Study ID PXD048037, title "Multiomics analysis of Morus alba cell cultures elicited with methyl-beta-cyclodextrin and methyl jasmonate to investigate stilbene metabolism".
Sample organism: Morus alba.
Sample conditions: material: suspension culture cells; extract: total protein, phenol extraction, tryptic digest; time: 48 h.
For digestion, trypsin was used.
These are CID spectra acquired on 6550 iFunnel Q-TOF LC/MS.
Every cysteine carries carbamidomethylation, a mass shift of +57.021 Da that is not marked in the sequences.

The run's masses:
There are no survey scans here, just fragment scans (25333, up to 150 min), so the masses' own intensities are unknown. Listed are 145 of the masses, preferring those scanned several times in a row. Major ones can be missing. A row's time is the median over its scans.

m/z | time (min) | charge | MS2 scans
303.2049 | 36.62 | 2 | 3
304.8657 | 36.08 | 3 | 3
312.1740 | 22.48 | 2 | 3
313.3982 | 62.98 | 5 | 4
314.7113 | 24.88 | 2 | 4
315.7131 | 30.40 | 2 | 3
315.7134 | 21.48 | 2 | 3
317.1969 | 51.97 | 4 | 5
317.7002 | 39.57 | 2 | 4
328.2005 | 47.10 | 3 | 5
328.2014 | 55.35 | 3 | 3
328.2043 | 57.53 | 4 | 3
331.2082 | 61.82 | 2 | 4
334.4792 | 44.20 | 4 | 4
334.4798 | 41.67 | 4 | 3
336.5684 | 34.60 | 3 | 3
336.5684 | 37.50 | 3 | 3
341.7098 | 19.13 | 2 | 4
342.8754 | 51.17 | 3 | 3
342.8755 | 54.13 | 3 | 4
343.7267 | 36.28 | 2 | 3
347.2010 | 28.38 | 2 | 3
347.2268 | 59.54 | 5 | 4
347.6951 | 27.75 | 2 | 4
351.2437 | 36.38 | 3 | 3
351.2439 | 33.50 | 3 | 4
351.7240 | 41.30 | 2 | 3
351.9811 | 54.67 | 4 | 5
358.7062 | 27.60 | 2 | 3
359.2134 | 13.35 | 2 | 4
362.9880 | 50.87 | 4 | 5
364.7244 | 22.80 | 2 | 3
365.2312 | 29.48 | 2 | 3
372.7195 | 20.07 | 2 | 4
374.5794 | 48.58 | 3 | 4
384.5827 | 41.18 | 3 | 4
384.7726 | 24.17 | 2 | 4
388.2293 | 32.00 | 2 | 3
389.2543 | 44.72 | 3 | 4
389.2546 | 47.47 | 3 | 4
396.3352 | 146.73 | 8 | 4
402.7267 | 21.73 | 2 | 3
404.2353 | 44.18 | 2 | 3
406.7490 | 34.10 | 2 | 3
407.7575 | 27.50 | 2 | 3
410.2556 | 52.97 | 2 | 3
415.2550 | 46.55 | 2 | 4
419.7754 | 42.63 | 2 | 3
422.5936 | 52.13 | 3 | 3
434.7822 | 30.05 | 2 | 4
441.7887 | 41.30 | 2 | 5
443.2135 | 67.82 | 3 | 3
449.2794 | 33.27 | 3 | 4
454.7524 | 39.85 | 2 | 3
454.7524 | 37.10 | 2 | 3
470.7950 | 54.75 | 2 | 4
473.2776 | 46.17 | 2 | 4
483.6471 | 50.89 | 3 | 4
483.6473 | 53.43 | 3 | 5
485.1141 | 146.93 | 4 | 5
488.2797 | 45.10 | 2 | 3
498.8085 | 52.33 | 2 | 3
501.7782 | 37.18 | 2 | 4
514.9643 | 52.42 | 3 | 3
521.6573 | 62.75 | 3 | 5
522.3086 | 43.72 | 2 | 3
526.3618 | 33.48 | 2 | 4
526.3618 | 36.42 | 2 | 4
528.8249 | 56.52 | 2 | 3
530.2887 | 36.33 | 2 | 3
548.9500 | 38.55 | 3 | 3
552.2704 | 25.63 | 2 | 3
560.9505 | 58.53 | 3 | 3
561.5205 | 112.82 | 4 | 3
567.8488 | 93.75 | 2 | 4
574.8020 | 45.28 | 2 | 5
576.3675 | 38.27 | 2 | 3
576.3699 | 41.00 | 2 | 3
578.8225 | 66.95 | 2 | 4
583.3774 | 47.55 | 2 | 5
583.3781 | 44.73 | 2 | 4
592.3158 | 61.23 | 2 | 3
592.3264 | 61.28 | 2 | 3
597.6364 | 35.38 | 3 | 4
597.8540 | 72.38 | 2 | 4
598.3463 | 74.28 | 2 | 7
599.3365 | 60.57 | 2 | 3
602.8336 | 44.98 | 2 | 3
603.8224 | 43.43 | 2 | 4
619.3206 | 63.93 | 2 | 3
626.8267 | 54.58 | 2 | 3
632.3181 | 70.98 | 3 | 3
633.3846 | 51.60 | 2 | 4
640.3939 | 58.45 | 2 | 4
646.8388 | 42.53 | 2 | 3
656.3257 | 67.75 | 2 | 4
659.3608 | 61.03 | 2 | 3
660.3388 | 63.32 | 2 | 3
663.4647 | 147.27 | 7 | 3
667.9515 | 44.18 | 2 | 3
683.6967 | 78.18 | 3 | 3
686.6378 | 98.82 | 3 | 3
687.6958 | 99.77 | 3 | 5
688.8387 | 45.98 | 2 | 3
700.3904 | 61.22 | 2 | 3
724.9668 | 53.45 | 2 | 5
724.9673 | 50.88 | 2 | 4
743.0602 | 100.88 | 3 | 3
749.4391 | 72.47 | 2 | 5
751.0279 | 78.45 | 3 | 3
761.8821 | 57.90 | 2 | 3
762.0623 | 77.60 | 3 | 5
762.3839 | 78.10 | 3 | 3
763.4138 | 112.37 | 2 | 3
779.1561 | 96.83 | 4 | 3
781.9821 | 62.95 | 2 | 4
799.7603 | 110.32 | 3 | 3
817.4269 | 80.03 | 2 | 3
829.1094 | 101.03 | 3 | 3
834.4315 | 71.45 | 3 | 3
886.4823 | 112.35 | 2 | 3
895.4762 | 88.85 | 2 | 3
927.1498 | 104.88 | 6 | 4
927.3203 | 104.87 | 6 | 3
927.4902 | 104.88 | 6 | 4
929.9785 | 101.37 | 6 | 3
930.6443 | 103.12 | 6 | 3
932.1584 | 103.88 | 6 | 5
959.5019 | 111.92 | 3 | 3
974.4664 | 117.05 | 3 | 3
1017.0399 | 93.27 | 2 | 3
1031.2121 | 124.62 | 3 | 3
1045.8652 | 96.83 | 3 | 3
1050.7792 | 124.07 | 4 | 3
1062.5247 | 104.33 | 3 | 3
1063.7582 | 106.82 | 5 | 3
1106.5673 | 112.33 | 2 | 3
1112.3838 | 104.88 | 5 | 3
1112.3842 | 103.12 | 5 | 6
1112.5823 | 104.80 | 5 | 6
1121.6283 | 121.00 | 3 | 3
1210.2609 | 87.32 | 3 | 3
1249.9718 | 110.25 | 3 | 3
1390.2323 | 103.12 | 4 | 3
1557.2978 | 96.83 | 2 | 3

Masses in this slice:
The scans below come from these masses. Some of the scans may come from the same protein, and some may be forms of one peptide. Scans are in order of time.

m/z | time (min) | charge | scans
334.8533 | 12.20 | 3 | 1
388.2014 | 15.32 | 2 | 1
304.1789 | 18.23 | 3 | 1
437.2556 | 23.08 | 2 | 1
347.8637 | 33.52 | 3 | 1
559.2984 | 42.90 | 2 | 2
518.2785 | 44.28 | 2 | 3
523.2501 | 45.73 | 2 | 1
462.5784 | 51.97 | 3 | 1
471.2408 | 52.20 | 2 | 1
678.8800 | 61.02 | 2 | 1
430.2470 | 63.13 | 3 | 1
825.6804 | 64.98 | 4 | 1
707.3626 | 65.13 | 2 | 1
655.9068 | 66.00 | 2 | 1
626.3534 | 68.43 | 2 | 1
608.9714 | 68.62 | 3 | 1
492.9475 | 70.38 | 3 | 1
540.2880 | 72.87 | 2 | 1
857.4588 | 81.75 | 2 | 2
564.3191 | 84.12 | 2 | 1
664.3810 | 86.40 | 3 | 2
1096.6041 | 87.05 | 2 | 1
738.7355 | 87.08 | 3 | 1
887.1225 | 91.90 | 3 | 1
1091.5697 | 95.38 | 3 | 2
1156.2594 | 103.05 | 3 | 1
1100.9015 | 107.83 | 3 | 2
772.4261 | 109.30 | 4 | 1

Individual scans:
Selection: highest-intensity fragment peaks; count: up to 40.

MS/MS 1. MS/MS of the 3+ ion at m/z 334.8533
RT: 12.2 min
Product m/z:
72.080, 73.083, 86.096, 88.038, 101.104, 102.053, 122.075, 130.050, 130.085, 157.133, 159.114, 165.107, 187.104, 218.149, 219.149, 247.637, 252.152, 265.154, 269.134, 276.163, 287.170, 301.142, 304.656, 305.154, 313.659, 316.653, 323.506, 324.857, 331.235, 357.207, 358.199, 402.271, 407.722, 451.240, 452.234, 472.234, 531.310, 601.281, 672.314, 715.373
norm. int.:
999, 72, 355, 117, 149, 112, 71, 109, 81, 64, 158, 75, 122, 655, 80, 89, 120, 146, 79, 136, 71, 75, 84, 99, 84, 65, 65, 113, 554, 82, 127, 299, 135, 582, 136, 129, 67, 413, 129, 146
Possible sequences:
- KEVDEAIAK (98%)
Fragment matches:
ion	m/z
imm(V)	72.080
imm(V) isotope	73.083
imm(L/I)	86.096
imm(D)	88.038
imm(E)	102.053
y1-17	130.085
y2	218.149
b5(2+)	301.142
y3	331.235
b3	357.207
y4	402.271
b4	472.234
y5	531.310
b5	601.281
b6	672.314

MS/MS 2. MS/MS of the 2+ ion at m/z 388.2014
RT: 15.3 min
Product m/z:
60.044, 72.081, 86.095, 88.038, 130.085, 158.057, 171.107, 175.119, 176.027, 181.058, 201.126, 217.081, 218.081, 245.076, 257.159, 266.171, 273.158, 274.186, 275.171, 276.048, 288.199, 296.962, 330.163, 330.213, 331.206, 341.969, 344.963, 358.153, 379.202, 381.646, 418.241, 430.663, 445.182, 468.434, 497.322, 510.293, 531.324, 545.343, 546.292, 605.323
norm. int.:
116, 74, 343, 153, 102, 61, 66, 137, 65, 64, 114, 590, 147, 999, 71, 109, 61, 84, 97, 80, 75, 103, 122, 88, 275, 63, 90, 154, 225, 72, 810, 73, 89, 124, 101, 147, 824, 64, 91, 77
Possible sequences:
- DEISGVR (99%)
Fragment matches:
ion	m/z
imm(S)	60.044
imm(V)	72.081
imm(L/I)	86.095
a1	88.038
y1	175.119
a2	217.081
b2	245.076
y2-17	257.159
y2	274.186
a3	330.163
y3	331.206
p-18(2+)	379.202
y4	418.241
y5	531.324

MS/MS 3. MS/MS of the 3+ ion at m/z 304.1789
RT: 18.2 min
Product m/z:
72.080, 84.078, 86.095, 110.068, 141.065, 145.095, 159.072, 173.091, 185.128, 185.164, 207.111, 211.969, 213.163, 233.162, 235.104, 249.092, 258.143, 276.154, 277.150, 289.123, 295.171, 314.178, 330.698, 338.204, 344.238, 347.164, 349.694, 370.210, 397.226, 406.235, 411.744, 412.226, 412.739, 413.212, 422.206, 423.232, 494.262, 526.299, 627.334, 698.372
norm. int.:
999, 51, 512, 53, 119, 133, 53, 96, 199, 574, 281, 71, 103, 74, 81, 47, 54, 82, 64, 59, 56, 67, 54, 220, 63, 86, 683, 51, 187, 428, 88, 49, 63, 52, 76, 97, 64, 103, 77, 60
Possible sequences: no confident match

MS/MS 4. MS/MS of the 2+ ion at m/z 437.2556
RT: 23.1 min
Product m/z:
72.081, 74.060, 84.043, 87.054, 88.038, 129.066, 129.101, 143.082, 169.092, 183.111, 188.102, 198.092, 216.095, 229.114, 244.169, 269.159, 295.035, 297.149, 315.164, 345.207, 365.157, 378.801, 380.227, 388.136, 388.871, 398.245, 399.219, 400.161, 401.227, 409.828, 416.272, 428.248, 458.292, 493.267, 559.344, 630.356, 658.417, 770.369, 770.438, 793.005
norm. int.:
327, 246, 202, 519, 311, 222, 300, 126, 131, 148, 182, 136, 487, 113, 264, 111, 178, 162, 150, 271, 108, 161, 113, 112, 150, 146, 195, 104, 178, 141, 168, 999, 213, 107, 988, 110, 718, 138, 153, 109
Possible sequences:
- NTVTLTPK (99%)
Fragment matches:
ion	m/z
imm(V)	72.081
imm(T)	74.060
a1	87.054
y1-18	129.101
a2	188.102
b2	216.095
y2	244.169
b3-18	297.149
b3	315.164
y3	345.207
y7(2+)	380.227
p-18(2+)	428.248
y4	458.292
y5	559.344
b6	630.356
y6	658.417

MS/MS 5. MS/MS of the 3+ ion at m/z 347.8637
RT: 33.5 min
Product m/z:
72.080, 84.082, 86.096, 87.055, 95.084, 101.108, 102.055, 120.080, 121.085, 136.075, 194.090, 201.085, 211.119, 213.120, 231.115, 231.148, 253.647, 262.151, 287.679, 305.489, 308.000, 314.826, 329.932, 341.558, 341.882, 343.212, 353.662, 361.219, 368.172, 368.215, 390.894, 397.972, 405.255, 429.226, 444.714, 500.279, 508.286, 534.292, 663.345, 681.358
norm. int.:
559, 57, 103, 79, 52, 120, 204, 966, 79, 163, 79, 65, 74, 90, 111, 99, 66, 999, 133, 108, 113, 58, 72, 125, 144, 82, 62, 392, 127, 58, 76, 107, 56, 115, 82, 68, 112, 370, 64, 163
Possible sequences:
- K(me)VYEFVSR (45%)
- KVYE(me)FVSR (40%)
Same sequence; the site is what is uncertain.
Fragment matches for the first candidate:
ion	m/z
imm(V)	72.080
imm(E)	102.055
imm(F)	120.080
imm(F) isotope	121.085
imm(Y)	136.075
y2	262.151
y3-18	343.212
y3	361.219
b3	405.255
y4	508.286
b4	534.292
b5-18	663.345
b5	681.358

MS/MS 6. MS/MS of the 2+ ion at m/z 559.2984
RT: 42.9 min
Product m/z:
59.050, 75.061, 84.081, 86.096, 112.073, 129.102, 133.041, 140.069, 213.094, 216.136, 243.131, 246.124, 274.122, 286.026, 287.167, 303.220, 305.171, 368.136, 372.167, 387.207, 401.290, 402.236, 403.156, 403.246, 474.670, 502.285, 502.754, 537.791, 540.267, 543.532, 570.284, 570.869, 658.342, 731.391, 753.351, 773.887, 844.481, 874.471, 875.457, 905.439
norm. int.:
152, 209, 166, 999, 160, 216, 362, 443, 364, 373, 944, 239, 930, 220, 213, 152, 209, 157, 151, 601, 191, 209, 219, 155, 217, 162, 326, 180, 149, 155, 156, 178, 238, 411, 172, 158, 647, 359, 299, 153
Possible sequences:
- LCIEVTPASK (90%)
Fragment matches:
ion	m/z
imm(K-17)	84.081
imm(L/I)	86.096
y1-18	129.102
y2-18	216.136
a2	246.124
b2	274.122
y3-18	287.167
b3	387.207
y4	402.236
y9(2+)	502.754
y7	731.391
y8	844.481

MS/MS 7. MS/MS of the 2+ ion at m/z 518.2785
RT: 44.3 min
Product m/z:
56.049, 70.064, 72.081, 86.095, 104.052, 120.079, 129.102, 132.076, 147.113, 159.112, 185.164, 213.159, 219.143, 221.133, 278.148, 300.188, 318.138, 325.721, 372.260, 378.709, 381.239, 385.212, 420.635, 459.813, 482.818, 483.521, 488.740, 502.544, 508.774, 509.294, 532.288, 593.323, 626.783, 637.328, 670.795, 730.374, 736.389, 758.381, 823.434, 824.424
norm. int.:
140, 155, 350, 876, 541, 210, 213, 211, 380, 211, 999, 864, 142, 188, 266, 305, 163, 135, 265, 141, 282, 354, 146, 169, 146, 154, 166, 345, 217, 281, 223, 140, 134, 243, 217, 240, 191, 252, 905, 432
Possible sequences: not identified

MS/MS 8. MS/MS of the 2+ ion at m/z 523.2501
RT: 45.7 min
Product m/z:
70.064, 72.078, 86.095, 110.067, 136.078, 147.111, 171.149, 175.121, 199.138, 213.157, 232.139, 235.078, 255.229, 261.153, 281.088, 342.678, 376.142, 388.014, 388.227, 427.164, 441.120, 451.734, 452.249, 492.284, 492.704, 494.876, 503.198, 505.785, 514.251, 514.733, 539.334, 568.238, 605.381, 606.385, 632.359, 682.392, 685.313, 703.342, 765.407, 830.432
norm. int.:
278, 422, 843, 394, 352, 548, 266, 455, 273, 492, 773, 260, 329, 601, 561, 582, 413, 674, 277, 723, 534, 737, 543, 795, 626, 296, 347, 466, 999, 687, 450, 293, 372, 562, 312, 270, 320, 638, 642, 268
Possible sequences:
- (fo)-DHCIFLGR (90%)
Fragment matches:
ion	m/z
imm(L/I)	86.095
y1	175.121
y2	232.139
b2	281.088
b3	441.120
y7(2+)	451.734
y4	492.284
p-18(2+)	514.251
p-17(2+)	514.733
y5	605.381
y6	765.407

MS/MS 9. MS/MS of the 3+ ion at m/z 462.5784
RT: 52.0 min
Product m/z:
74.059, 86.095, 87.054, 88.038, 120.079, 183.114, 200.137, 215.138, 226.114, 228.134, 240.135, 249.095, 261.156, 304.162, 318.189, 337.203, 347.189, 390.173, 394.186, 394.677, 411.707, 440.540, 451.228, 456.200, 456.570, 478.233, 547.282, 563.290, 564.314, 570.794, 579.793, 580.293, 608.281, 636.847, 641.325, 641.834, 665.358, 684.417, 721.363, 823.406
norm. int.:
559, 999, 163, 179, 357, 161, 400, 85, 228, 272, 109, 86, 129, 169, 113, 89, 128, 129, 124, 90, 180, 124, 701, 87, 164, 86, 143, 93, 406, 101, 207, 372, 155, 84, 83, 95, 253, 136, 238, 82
Possible sequences:
- NLEHNITIFER (99%)
Fragment matches:
ion	m/z
imm(T)	74.059
imm(L/I)	86.095
a1	87.054
imm(F)	120.079
a2	200.137
int. IT	215.138
y3(2+)	226.114
b2	228.134
y2	304.162
b7(2+)	411.707
y3	451.228
p-18(3+)	456.570
y4-17	547.282
y4	564.314
y9-18(2+)	570.794
y9(2+)	579.793
b5	608.281
y5	665.358
b6	721.363

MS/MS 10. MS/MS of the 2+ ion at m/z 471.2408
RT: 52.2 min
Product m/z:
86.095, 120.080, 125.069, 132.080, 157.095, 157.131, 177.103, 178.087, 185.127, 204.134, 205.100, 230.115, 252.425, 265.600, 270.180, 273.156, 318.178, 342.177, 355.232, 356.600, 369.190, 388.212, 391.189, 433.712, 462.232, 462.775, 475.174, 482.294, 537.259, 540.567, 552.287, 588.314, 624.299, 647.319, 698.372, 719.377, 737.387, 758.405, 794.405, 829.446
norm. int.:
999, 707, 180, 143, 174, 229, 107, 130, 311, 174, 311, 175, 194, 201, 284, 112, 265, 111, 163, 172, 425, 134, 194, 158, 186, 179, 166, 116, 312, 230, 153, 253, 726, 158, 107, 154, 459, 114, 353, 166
Possible sequences:
- FGISFADGK (99%)
Fragment matches:
ion	m/z
imm(L/I)	86.095
imm(F)	120.080
a2	177.103
y2	204.134
b2	205.100
b3	318.178
y7(2+)	369.190
p-18(2+)	462.232
y5	537.259
b5	552.287
y6	624.299
y7-18	719.377
y7	737.387
y8	794.405

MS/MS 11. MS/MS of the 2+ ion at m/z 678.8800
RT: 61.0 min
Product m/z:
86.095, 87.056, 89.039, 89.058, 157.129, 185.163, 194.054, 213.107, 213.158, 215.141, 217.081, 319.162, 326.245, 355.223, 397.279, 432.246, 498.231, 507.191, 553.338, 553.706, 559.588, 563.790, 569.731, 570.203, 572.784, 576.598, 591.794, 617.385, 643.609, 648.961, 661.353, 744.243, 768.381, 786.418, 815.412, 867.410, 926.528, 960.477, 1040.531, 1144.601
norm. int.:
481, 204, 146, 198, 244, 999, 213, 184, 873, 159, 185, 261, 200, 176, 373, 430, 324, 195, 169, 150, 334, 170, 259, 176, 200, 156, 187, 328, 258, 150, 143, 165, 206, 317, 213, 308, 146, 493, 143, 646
Possible sequences: none found

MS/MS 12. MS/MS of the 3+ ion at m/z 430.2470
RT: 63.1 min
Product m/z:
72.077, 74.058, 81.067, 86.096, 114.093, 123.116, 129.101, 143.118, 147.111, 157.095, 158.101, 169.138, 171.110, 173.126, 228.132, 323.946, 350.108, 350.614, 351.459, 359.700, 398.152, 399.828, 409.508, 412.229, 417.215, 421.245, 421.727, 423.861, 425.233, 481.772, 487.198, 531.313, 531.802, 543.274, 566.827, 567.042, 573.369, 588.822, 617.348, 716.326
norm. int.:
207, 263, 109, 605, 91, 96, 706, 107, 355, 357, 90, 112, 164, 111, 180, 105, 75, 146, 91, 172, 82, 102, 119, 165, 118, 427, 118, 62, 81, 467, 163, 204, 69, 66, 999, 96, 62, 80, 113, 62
Possible sequences:
- GVAVIFEEIRR (80%)
Fragment matches:
ion	m/z
imm(L/I)	86.096
a2	129.101
b2	157.095
b3	228.132
y6(2+)	425.233
y7(2+)	481.772
y8(2+)	531.313
y9(2+)	566.827

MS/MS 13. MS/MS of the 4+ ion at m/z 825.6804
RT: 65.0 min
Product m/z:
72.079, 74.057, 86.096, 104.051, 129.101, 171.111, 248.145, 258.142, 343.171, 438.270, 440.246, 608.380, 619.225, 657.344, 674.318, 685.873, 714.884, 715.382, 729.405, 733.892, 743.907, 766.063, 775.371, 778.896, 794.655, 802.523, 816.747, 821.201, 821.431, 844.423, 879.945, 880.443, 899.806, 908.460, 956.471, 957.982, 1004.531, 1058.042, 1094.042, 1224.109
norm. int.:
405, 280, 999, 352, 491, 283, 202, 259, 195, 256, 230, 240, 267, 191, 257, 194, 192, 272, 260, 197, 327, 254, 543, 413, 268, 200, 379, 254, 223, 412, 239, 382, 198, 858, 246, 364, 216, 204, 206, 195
Possible sequences:
- EKVVGIDLGTTNSAVGAMEGGKPTIVTNAEGQR (90%)
Fragment matches:
ion	m/z
imm(V)	72.079
imm(L/I)	86.096
imm(M)	104.051
int. GI	171.111
b2	258.142
y3-17	343.171
b4-18	438.270
b6-18	608.380
y6	674.318
y13(2+)	685.873
b15-18(2+)	733.892
y7	775.371
y15(2+)	778.896
p-17(4+)	821.431
y16(2+)	844.423
y17(2+)	879.945
y17(2+) isotope	880.443
y18(2+)	908.460
b20-18(2+)	956.471
y19(2+)	957.982
b22(2+)	1058.042
y22(2+)	1094.042

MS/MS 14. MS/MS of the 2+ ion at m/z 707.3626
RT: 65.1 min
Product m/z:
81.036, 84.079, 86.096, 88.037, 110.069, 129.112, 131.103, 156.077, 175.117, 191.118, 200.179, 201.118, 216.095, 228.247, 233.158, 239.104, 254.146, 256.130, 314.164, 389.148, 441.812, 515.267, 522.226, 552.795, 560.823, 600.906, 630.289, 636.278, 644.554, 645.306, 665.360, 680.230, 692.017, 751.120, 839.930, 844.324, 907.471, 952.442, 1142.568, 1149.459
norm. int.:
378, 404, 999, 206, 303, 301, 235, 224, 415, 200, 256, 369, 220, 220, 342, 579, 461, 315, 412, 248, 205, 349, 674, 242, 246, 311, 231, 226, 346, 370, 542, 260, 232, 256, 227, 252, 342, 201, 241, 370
Against scan 9, this peptide measures about 28.00 Da heavier. Recurring here: scan 9's y5. Shifted by that mass: scan 9's b2 to 256.130, b5 to 636.278.
Possible sequences:
- (fo)-NLEHNITIFER (80%)
Fragment matches:
ion	m/z
imm(L/I)	86.096
imm(H)	110.069
imm(R)	129.112
y1	175.117
b2-17	239.104
b2	256.130
y8(2+)	515.267
b4	522.226
b5	636.278
y5	665.360

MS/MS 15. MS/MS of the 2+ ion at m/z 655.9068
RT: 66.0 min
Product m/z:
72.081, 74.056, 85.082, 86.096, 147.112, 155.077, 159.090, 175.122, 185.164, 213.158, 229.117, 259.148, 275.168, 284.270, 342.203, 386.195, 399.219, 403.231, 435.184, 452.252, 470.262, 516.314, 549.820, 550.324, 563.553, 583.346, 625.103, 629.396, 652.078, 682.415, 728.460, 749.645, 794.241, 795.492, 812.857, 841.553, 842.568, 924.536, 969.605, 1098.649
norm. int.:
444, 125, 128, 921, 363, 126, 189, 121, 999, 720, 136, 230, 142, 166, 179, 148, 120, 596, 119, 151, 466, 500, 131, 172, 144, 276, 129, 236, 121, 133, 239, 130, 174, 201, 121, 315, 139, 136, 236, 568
Possible sequences:
- LVEGALVLIQQK (99%)
Fragment matches:
ion	m/z
imm(V)	72.081
imm(L/I)	86.096
y1	147.112
a2	185.164
b2	213.158
int. VE	229.117
y2	275.168
b3	342.203
b4	399.219
y3	403.231
b5-18	452.252
b5	470.262
y4	516.314
y10(2+)	549.820
y10(2+) isotope	550.324
b6	583.346
y5	629.396
b7	682.415
y6	728.460
b8	795.492
y7	841.553
y9	969.605
y10	1098.649

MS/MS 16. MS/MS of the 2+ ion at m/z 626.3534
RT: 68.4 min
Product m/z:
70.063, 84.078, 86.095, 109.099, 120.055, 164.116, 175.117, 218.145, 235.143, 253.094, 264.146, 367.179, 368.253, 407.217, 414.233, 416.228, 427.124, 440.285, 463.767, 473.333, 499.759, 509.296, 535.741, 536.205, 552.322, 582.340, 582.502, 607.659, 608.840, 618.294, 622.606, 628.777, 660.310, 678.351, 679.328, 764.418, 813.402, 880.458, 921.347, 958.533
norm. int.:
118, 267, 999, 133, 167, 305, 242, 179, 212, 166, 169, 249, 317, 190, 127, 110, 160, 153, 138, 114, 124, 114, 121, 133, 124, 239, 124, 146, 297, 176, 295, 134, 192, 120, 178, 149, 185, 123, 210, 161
Possible sequences: unknown

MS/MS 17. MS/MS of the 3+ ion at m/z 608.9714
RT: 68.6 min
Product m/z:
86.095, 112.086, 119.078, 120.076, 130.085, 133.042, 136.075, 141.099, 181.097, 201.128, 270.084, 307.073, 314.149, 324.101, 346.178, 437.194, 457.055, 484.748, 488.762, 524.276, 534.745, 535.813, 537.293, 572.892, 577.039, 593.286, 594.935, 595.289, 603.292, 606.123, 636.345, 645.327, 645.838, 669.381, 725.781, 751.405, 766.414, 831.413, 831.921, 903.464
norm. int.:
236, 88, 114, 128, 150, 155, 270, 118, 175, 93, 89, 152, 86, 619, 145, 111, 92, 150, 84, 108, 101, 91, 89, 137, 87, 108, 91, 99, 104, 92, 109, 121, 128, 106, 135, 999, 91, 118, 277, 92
Possible sequences:
- YCLVESVAHYSEIVR (99%)
Fragment matches:
ion	m/z
imm(L/I)	86.095
imm(R-17)	112.086
imm(C(cam))	133.042
imm(Y)	136.075
b2	324.101
b3	437.194
y9(2+)	537.293
p-17(3+)	603.292
y11(2+)	645.327
y13(2+)	751.405
y6	766.414
y14(2+)	831.413
y7	903.464

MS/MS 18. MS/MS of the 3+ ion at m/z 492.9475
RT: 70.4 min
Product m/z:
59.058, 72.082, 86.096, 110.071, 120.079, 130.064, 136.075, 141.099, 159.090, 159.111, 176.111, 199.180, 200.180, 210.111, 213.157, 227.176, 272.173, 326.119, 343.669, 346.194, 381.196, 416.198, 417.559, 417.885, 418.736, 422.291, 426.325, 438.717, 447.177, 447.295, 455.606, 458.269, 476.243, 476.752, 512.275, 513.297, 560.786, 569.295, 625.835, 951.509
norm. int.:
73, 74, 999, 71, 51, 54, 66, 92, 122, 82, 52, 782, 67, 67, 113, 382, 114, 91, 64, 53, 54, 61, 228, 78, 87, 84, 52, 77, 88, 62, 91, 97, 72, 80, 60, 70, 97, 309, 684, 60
Possible sequences:
- LIIWDLQHSVPR (99%)
Fragment matches:
ion	m/z
imm(V)	72.082
imm(L/I)	86.096
imm(H)	110.071
imm(W)	159.090
a2	199.180
b2	227.176
y2	272.173
y10(3+)	417.559
y7(2+)	418.736
y4	458.269
y9-17(2+)	560.786
y9(2+)	569.295
y10(2+)	625.835
y8	951.509

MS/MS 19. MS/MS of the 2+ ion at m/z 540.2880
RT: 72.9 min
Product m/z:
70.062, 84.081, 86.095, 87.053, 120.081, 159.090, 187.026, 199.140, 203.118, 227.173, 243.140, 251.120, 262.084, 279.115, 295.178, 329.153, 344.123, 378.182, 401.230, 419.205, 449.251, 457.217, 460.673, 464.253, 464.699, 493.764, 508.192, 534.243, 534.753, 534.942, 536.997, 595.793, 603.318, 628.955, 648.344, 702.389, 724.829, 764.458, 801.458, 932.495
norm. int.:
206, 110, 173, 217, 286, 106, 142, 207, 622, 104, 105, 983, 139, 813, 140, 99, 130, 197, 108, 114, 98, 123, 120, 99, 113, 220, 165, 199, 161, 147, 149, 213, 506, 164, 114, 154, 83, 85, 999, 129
Possible sequences:
- FMVVPDMLK (95%)
Fragment matches:
ion	m/z
imm(K-17)	84.081
imm(L/I)	86.095
imm(F)	120.081
a2	251.120
b2	279.115
b3	378.182
y7(2+)	401.230
y5	603.318
y6	702.389
y7	801.458
y8	932.495

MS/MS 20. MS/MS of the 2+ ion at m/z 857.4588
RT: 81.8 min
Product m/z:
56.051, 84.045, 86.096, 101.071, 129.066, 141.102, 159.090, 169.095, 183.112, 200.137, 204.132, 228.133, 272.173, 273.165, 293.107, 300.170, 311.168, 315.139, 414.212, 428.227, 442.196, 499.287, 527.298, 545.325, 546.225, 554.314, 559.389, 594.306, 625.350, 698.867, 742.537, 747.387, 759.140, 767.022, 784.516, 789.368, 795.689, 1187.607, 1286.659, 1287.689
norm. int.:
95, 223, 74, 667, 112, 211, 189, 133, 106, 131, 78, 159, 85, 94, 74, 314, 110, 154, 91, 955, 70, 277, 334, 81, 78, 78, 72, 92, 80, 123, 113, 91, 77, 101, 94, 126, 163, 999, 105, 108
Possible sequences:
- LWQVPETLSDEVLGK (40%)
Fragment matches:
ion	m/z
imm(E-18)	84.045
imm(L/I)	86.096
imm(Q)	101.071
imm(W)	159.090
int. QV-28	200.137
y2	204.132
int. QV	228.133
a2	272.173
b2	300.170
int. WQV	414.212
b3	428.227
b4	527.298
y5	545.325
y11(2+)	594.306
y13-18(2+)	698.867
y7	747.387
y11	1187.607
y12	1286.659

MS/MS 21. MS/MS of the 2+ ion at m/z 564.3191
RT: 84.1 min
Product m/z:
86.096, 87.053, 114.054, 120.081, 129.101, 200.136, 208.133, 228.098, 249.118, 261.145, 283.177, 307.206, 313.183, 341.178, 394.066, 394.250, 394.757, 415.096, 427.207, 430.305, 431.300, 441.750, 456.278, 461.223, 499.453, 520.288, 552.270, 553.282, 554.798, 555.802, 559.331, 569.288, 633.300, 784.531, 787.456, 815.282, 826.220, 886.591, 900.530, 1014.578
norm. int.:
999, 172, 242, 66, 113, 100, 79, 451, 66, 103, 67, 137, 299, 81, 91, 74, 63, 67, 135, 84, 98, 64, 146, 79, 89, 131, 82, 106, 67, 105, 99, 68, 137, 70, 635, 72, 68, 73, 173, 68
Possible sequences:
- (ac)-ANIDIEGLLK (99%)
Fragment matches:
ion	m/z
imm(L/I)	86.096
b1	114.054
y1-18	129.101
b2	228.098
a3	313.183
b3	341.178
y4	430.305
b5-17	552.270
p-17(2+)	555.802
y5	559.331
b5	569.288
y7	787.456
y8	900.530
y9	1014.578

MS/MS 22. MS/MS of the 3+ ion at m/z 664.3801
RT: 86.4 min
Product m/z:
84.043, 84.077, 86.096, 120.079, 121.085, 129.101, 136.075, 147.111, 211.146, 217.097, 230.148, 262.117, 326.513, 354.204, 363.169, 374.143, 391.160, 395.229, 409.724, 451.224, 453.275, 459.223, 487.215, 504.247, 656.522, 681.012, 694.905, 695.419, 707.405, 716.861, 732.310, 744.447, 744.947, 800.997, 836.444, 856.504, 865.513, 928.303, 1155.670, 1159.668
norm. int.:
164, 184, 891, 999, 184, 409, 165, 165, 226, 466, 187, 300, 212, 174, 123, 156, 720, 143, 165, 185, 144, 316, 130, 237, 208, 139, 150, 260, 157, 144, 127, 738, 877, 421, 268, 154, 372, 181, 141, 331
Possible sequences:
- FNEIVTKPLLEGALATFK (99%)
Fragment matches:
ion	m/z
imm(E-18)	84.043
imm(L/I)	86.096
imm(F)	120.079
y1-18	129.101
y1	147.111
int. TK	230.148
b2	262.117
y7(2+)	354.204
a3	363.169
b3	391.160
y3	395.229
y8-18(2+)	409.724
b4-17	487.215
b4	504.247
y13(2+)	694.905
y7	707.405
y14(2+)	744.447
y14(2+) isotope	744.947
y15(2+)	800.997
y8	836.444
y16-18(2+)	856.504
y16(2+)	865.513
b10	1155.670
y11	1159.668

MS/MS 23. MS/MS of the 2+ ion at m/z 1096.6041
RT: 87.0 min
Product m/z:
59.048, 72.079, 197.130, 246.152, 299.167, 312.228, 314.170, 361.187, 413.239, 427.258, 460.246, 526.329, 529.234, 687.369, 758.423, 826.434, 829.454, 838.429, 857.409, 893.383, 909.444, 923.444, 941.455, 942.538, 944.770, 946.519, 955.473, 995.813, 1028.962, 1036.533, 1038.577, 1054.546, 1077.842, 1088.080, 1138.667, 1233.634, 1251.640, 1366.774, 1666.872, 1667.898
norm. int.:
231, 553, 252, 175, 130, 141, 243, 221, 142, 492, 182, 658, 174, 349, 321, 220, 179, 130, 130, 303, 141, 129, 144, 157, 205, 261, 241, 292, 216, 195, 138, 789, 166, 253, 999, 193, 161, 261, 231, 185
Possible sequences:
- VVDLVGDQDIPVIAAGGIVDAR (99%)
Fragment matches:
ion	m/z
imm(V)	72.079
int. PV	197.130
y2	246.152
b3	314.170
y3	361.187
b4	427.258
y4	460.246
b5	526.329
y7	687.369
y8	758.423
b8	826.434
y9	829.454
b9-18	923.444
b9	941.455
y10	942.538
b10-18	1036.533
b10	1054.546
p-17(2+)	1088.080
y12	1138.667
b12-17	1233.634
y14	1366.774
y17	1666.872

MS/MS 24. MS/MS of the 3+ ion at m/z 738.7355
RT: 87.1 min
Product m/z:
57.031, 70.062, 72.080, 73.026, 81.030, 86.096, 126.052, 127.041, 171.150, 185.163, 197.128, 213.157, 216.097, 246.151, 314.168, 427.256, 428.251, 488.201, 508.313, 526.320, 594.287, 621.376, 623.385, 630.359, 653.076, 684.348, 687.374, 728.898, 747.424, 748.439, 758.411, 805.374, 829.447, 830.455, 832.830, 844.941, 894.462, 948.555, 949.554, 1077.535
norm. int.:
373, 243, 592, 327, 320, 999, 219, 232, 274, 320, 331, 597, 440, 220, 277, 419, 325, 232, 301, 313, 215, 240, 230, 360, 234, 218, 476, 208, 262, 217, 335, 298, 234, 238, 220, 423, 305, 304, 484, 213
Possible sequences:
- VVDLVGDQDIPVIAAGGIVDAR with a sodium ion in place of a proton (+21.982 Da); the site is not settled (40%)
Fragment matches:
ion	m/z
imm(V)	72.080
imm(L/I)	86.096
a2	171.150
int. LV-28	185.163
int. PV	197.128
int. LV	213.157
b3	314.168
b4	427.256
b5-18	508.313
b5	526.320
y6	630.359
y7	687.374
y8	758.411
y9	829.447
y9 isotope	830.455
y18(2+)	894.462

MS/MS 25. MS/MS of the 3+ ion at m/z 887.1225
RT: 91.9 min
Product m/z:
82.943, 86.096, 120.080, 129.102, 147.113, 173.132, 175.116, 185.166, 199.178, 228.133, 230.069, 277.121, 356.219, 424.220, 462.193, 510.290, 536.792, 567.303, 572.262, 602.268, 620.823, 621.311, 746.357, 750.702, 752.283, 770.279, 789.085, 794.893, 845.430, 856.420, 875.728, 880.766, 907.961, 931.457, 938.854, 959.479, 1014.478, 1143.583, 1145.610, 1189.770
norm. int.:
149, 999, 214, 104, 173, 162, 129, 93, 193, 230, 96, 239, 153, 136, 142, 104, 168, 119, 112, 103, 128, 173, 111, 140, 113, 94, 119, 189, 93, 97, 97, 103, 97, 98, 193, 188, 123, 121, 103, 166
Possible sequences:
- IIETAGDNEALLFEALNVNDEIQK (90%)
Fragment matches:
ion	m/z
imm(L/I)	86.096
imm(F)	120.080
y1-18	129.102
y1	147.113
a2	199.178
int. LN	228.133
int. FE	277.121
b3	356.219
b5-18	510.290
y9(2+)	536.792
b6-18	567.303
y6	746.357
y7	845.430
y8	959.479
b10	1014.478
y10	1143.583

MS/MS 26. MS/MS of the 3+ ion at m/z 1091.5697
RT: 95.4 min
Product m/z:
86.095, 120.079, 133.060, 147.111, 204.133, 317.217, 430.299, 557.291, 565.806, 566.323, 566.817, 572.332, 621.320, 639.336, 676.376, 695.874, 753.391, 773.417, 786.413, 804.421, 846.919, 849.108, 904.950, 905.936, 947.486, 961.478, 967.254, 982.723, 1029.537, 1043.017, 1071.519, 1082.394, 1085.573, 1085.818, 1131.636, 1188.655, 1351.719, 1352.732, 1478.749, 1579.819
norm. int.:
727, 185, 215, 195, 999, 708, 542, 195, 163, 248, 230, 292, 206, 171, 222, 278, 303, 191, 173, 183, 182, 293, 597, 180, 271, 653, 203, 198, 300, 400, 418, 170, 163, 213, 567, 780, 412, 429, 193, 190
Possible sequences:
- LIHHAVDSGVTFLDTSDLYGPFTNEILLGK (99%)
Fragment matches:
ion	m/z
imm(L/I)	86.095
imm(F)	120.079
y1	147.111
y2	204.133
y3	317.217
y4	430.299
b11(2+)	565.806
y10(2+)	566.323
b5	572.332
b12(2+)	639.336
y12(2+)	676.376
b13(2+)	695.874
b14(2+)	753.391
b7	786.413
b17(2+)	904.950
b18(2+)	961.478
b10	1029.537
b19(2+)	1043.017
b20(2+)	1071.519
p-18(3+)	1085.573
y10	1131.636
y11	1188.655
y12	1351.719
y12 isotope	1352.732
b27(2+)	1478.749
y14	1579.819

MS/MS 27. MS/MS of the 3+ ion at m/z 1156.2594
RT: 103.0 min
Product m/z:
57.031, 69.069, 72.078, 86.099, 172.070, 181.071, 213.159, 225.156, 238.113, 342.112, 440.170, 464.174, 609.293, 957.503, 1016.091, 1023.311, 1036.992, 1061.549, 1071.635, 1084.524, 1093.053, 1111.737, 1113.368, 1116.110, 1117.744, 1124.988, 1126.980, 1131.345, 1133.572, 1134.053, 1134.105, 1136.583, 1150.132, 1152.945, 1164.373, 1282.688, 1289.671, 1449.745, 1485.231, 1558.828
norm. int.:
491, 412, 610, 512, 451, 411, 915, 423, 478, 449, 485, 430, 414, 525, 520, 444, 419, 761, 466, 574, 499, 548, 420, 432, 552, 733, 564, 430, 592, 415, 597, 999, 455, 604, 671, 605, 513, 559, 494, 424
Possible sequences:
- IVNGDAGYVLEDVPHLTDYIPDLPTYPNPLR (60%)
Fragment matches:
ion	m/z
imm(L/I)	86.099
b2	213.159
b7-18	609.293
y8	957.503
y18(2+)	1061.549
b20-17(2+)	1084.524
b20(2+)	1093.053
y11	1282.688
y22(2+)	1289.671
y13	1558.828

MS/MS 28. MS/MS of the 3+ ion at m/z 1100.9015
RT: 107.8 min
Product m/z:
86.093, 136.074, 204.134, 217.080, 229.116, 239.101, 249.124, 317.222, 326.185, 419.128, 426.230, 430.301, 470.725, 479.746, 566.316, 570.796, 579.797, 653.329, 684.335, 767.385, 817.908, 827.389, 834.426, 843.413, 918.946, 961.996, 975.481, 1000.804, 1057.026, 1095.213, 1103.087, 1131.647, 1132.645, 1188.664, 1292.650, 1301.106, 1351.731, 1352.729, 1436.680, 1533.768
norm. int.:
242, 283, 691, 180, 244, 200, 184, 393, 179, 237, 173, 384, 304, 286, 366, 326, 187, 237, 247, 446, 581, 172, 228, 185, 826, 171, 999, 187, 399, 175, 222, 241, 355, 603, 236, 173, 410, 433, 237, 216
Possible sequences: unidentified

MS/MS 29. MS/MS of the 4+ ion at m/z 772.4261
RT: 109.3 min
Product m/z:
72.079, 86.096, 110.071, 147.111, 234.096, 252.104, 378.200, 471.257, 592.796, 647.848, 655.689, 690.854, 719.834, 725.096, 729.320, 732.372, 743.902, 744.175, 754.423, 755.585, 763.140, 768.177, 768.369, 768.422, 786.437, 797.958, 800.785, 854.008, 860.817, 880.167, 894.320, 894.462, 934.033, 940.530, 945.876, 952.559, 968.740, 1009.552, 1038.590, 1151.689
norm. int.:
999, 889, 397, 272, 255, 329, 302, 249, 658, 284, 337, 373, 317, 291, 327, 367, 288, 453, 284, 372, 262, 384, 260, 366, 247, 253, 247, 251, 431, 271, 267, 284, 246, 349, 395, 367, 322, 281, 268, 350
Possible sequences:
- GGHAALPQHSIDPVLAASNVIVSLQHLVSR (60%)
Fragment matches:
ion	m/z
imm(V)	72.079
imm(L/I)	86.096
imm(H)	110.071
b3-18	234.096
b3	252.104
b12(2+)	592.796
b14(2+)	690.854
b8	732.372
p-17(4+)	768.177
p-17(4+) isotope	768.422
y16(2+)	854.008
y24(3+)	860.817
y27(3+)	945.876
y9	1038.590
y10	1151.689

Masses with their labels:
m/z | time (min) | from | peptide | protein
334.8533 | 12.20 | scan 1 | KEVDEAIAK | Pyruvate dehydrogenase E1 component subunit alpha (W9RNK6)
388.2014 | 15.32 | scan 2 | DEISGVR | Pyruvate dehydrogenase E1 component subunit alpha (W9RNK6)
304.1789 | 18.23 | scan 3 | unlabelled | -
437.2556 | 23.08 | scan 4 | NTVTLTPK | PFK
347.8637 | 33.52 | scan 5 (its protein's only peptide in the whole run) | K(me)VYEFVSR (site uncertain) | glutathione transferase (W9SAB3) (rests on one peptide)
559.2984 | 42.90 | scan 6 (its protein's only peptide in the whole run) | LCIEVTPASK | ABC transporter E family member 2 (W9RAX0) (rests on one peptide)
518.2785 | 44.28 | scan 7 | unlabelled | -
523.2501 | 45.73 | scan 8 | (fo)-DHCIFLGR | Pyruvate dehydrogenase E1 component subunit alpha (W9RNK6)
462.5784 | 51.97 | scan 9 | NLEHNITIFER | NADP-dependent oxidoreductase domain-containing protein (W9RWG0)
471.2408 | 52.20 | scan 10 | FGISFADGK | NADP-dependent oxidoreductase domain-containing protein (W9RWG0)
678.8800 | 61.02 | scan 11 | unlabelled | -
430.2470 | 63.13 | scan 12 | GVAVIFEEIRR (uncertain) | PFK, if the peptide is right
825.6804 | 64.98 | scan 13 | EKVVGIDLGTTNSAVGAMEGGKPTIVTNAEGQR | Stromal 70 kDa heat shock-related protein (W9R0D5)
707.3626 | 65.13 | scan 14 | (fo)-NLEHNITIFER (uncertain) | NADP-dependent oxidoreductase domain-containing protein (W9RWG0), if the peptide is right
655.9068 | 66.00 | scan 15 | LVEGALVLIQQK | Putative nitronate monooxygenase (W9SAP4)
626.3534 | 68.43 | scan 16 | unlabelled | -
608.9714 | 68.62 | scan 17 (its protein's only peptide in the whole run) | YCLVESVAHYSEIVR | NAD-dependent epimerase/dehydratase domain-containing protein (W9RTJ3) (rests on one peptide)
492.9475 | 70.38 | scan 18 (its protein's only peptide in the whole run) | LIIWDLQHSVPR | Angio-associated migratory cell protein (W9RJU5) (rests on one peptide)
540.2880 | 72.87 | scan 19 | FMVVPDMLK | Small nuclear ribonucleoprotein Sm D3 (W9R1C6)
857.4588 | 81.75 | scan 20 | LWQVPETLSDEVLGK (only a guess) | -
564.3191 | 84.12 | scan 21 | (ac)-ANIDIEGLLK | Pyruvate kinase (W9RLI9)
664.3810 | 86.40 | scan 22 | FNEIVTKPLLEGALATFK | 6,7-dimethyl-8-ribityllumazine synthase, chloroplastic (W9SAX0)
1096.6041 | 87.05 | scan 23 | VVDLVGDQDIPVIAAGGIVDAR | Putative nitronate monooxygenase (W9SAP4)
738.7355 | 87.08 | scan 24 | VVDLVGDQDIPVIAAGGIVDAR and a sodium ion in place of a proton (+21.982 Da), position not fixed by the fragments (only a guess) | Putative nitronate monooxygenase (W9SAP4), if the peptide is right
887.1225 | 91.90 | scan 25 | IIETAGDNEALLFEALNVNDEIQK | TOM1-like protein 2 (W9QN04)
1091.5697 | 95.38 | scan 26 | LIHHAVDSGVTFLDTSDLYGPFTNEILLGK | NADP-dependent oxidoreductase domain-containing protein (W9RWG0) (or a close relative)
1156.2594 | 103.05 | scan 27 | IVNGDAGYVLEDVPHLTDYIPDLPTYPNPLR (uncertain) | PFK, if the peptide is right
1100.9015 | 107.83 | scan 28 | unlabelled | -
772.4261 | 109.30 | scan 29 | GGHAALPQHSIDPVLAASNVIVSLQHLVSR (uncertain) | IAA-amino acid hydrolase ILR1-like 4 (W9QMT6), if the peptide is right

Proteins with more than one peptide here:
- Scans 1, 2 and 8: 3 peptides of Pyruvate dehydrogenase E1 component subunit alpha (L484_027852, W9RNK6, Morus notabilis). These scans cover residues 53-60, 239-245 and 278-286 of its 324 residues.
- Scans 9, 10 and 26: 3 peptides of NADP-dependent oxidoreductase domain-containing protein (L484_021750, W9RWG0, Morus notabilis). These scans cover residues 42-71, 87-95 and 266-276 of its 369 residues. 1 of the peptides could also come from a close relative. Scan 14 may belong here too.
- Scans 15 and 23: 2 peptides of Putative nitronate monooxygenase (L484_010808, W9SAP4, Morus notabilis). These scans cover residues 158-179 and 317-328 of its 332 residues. Scan 24 may belong here too.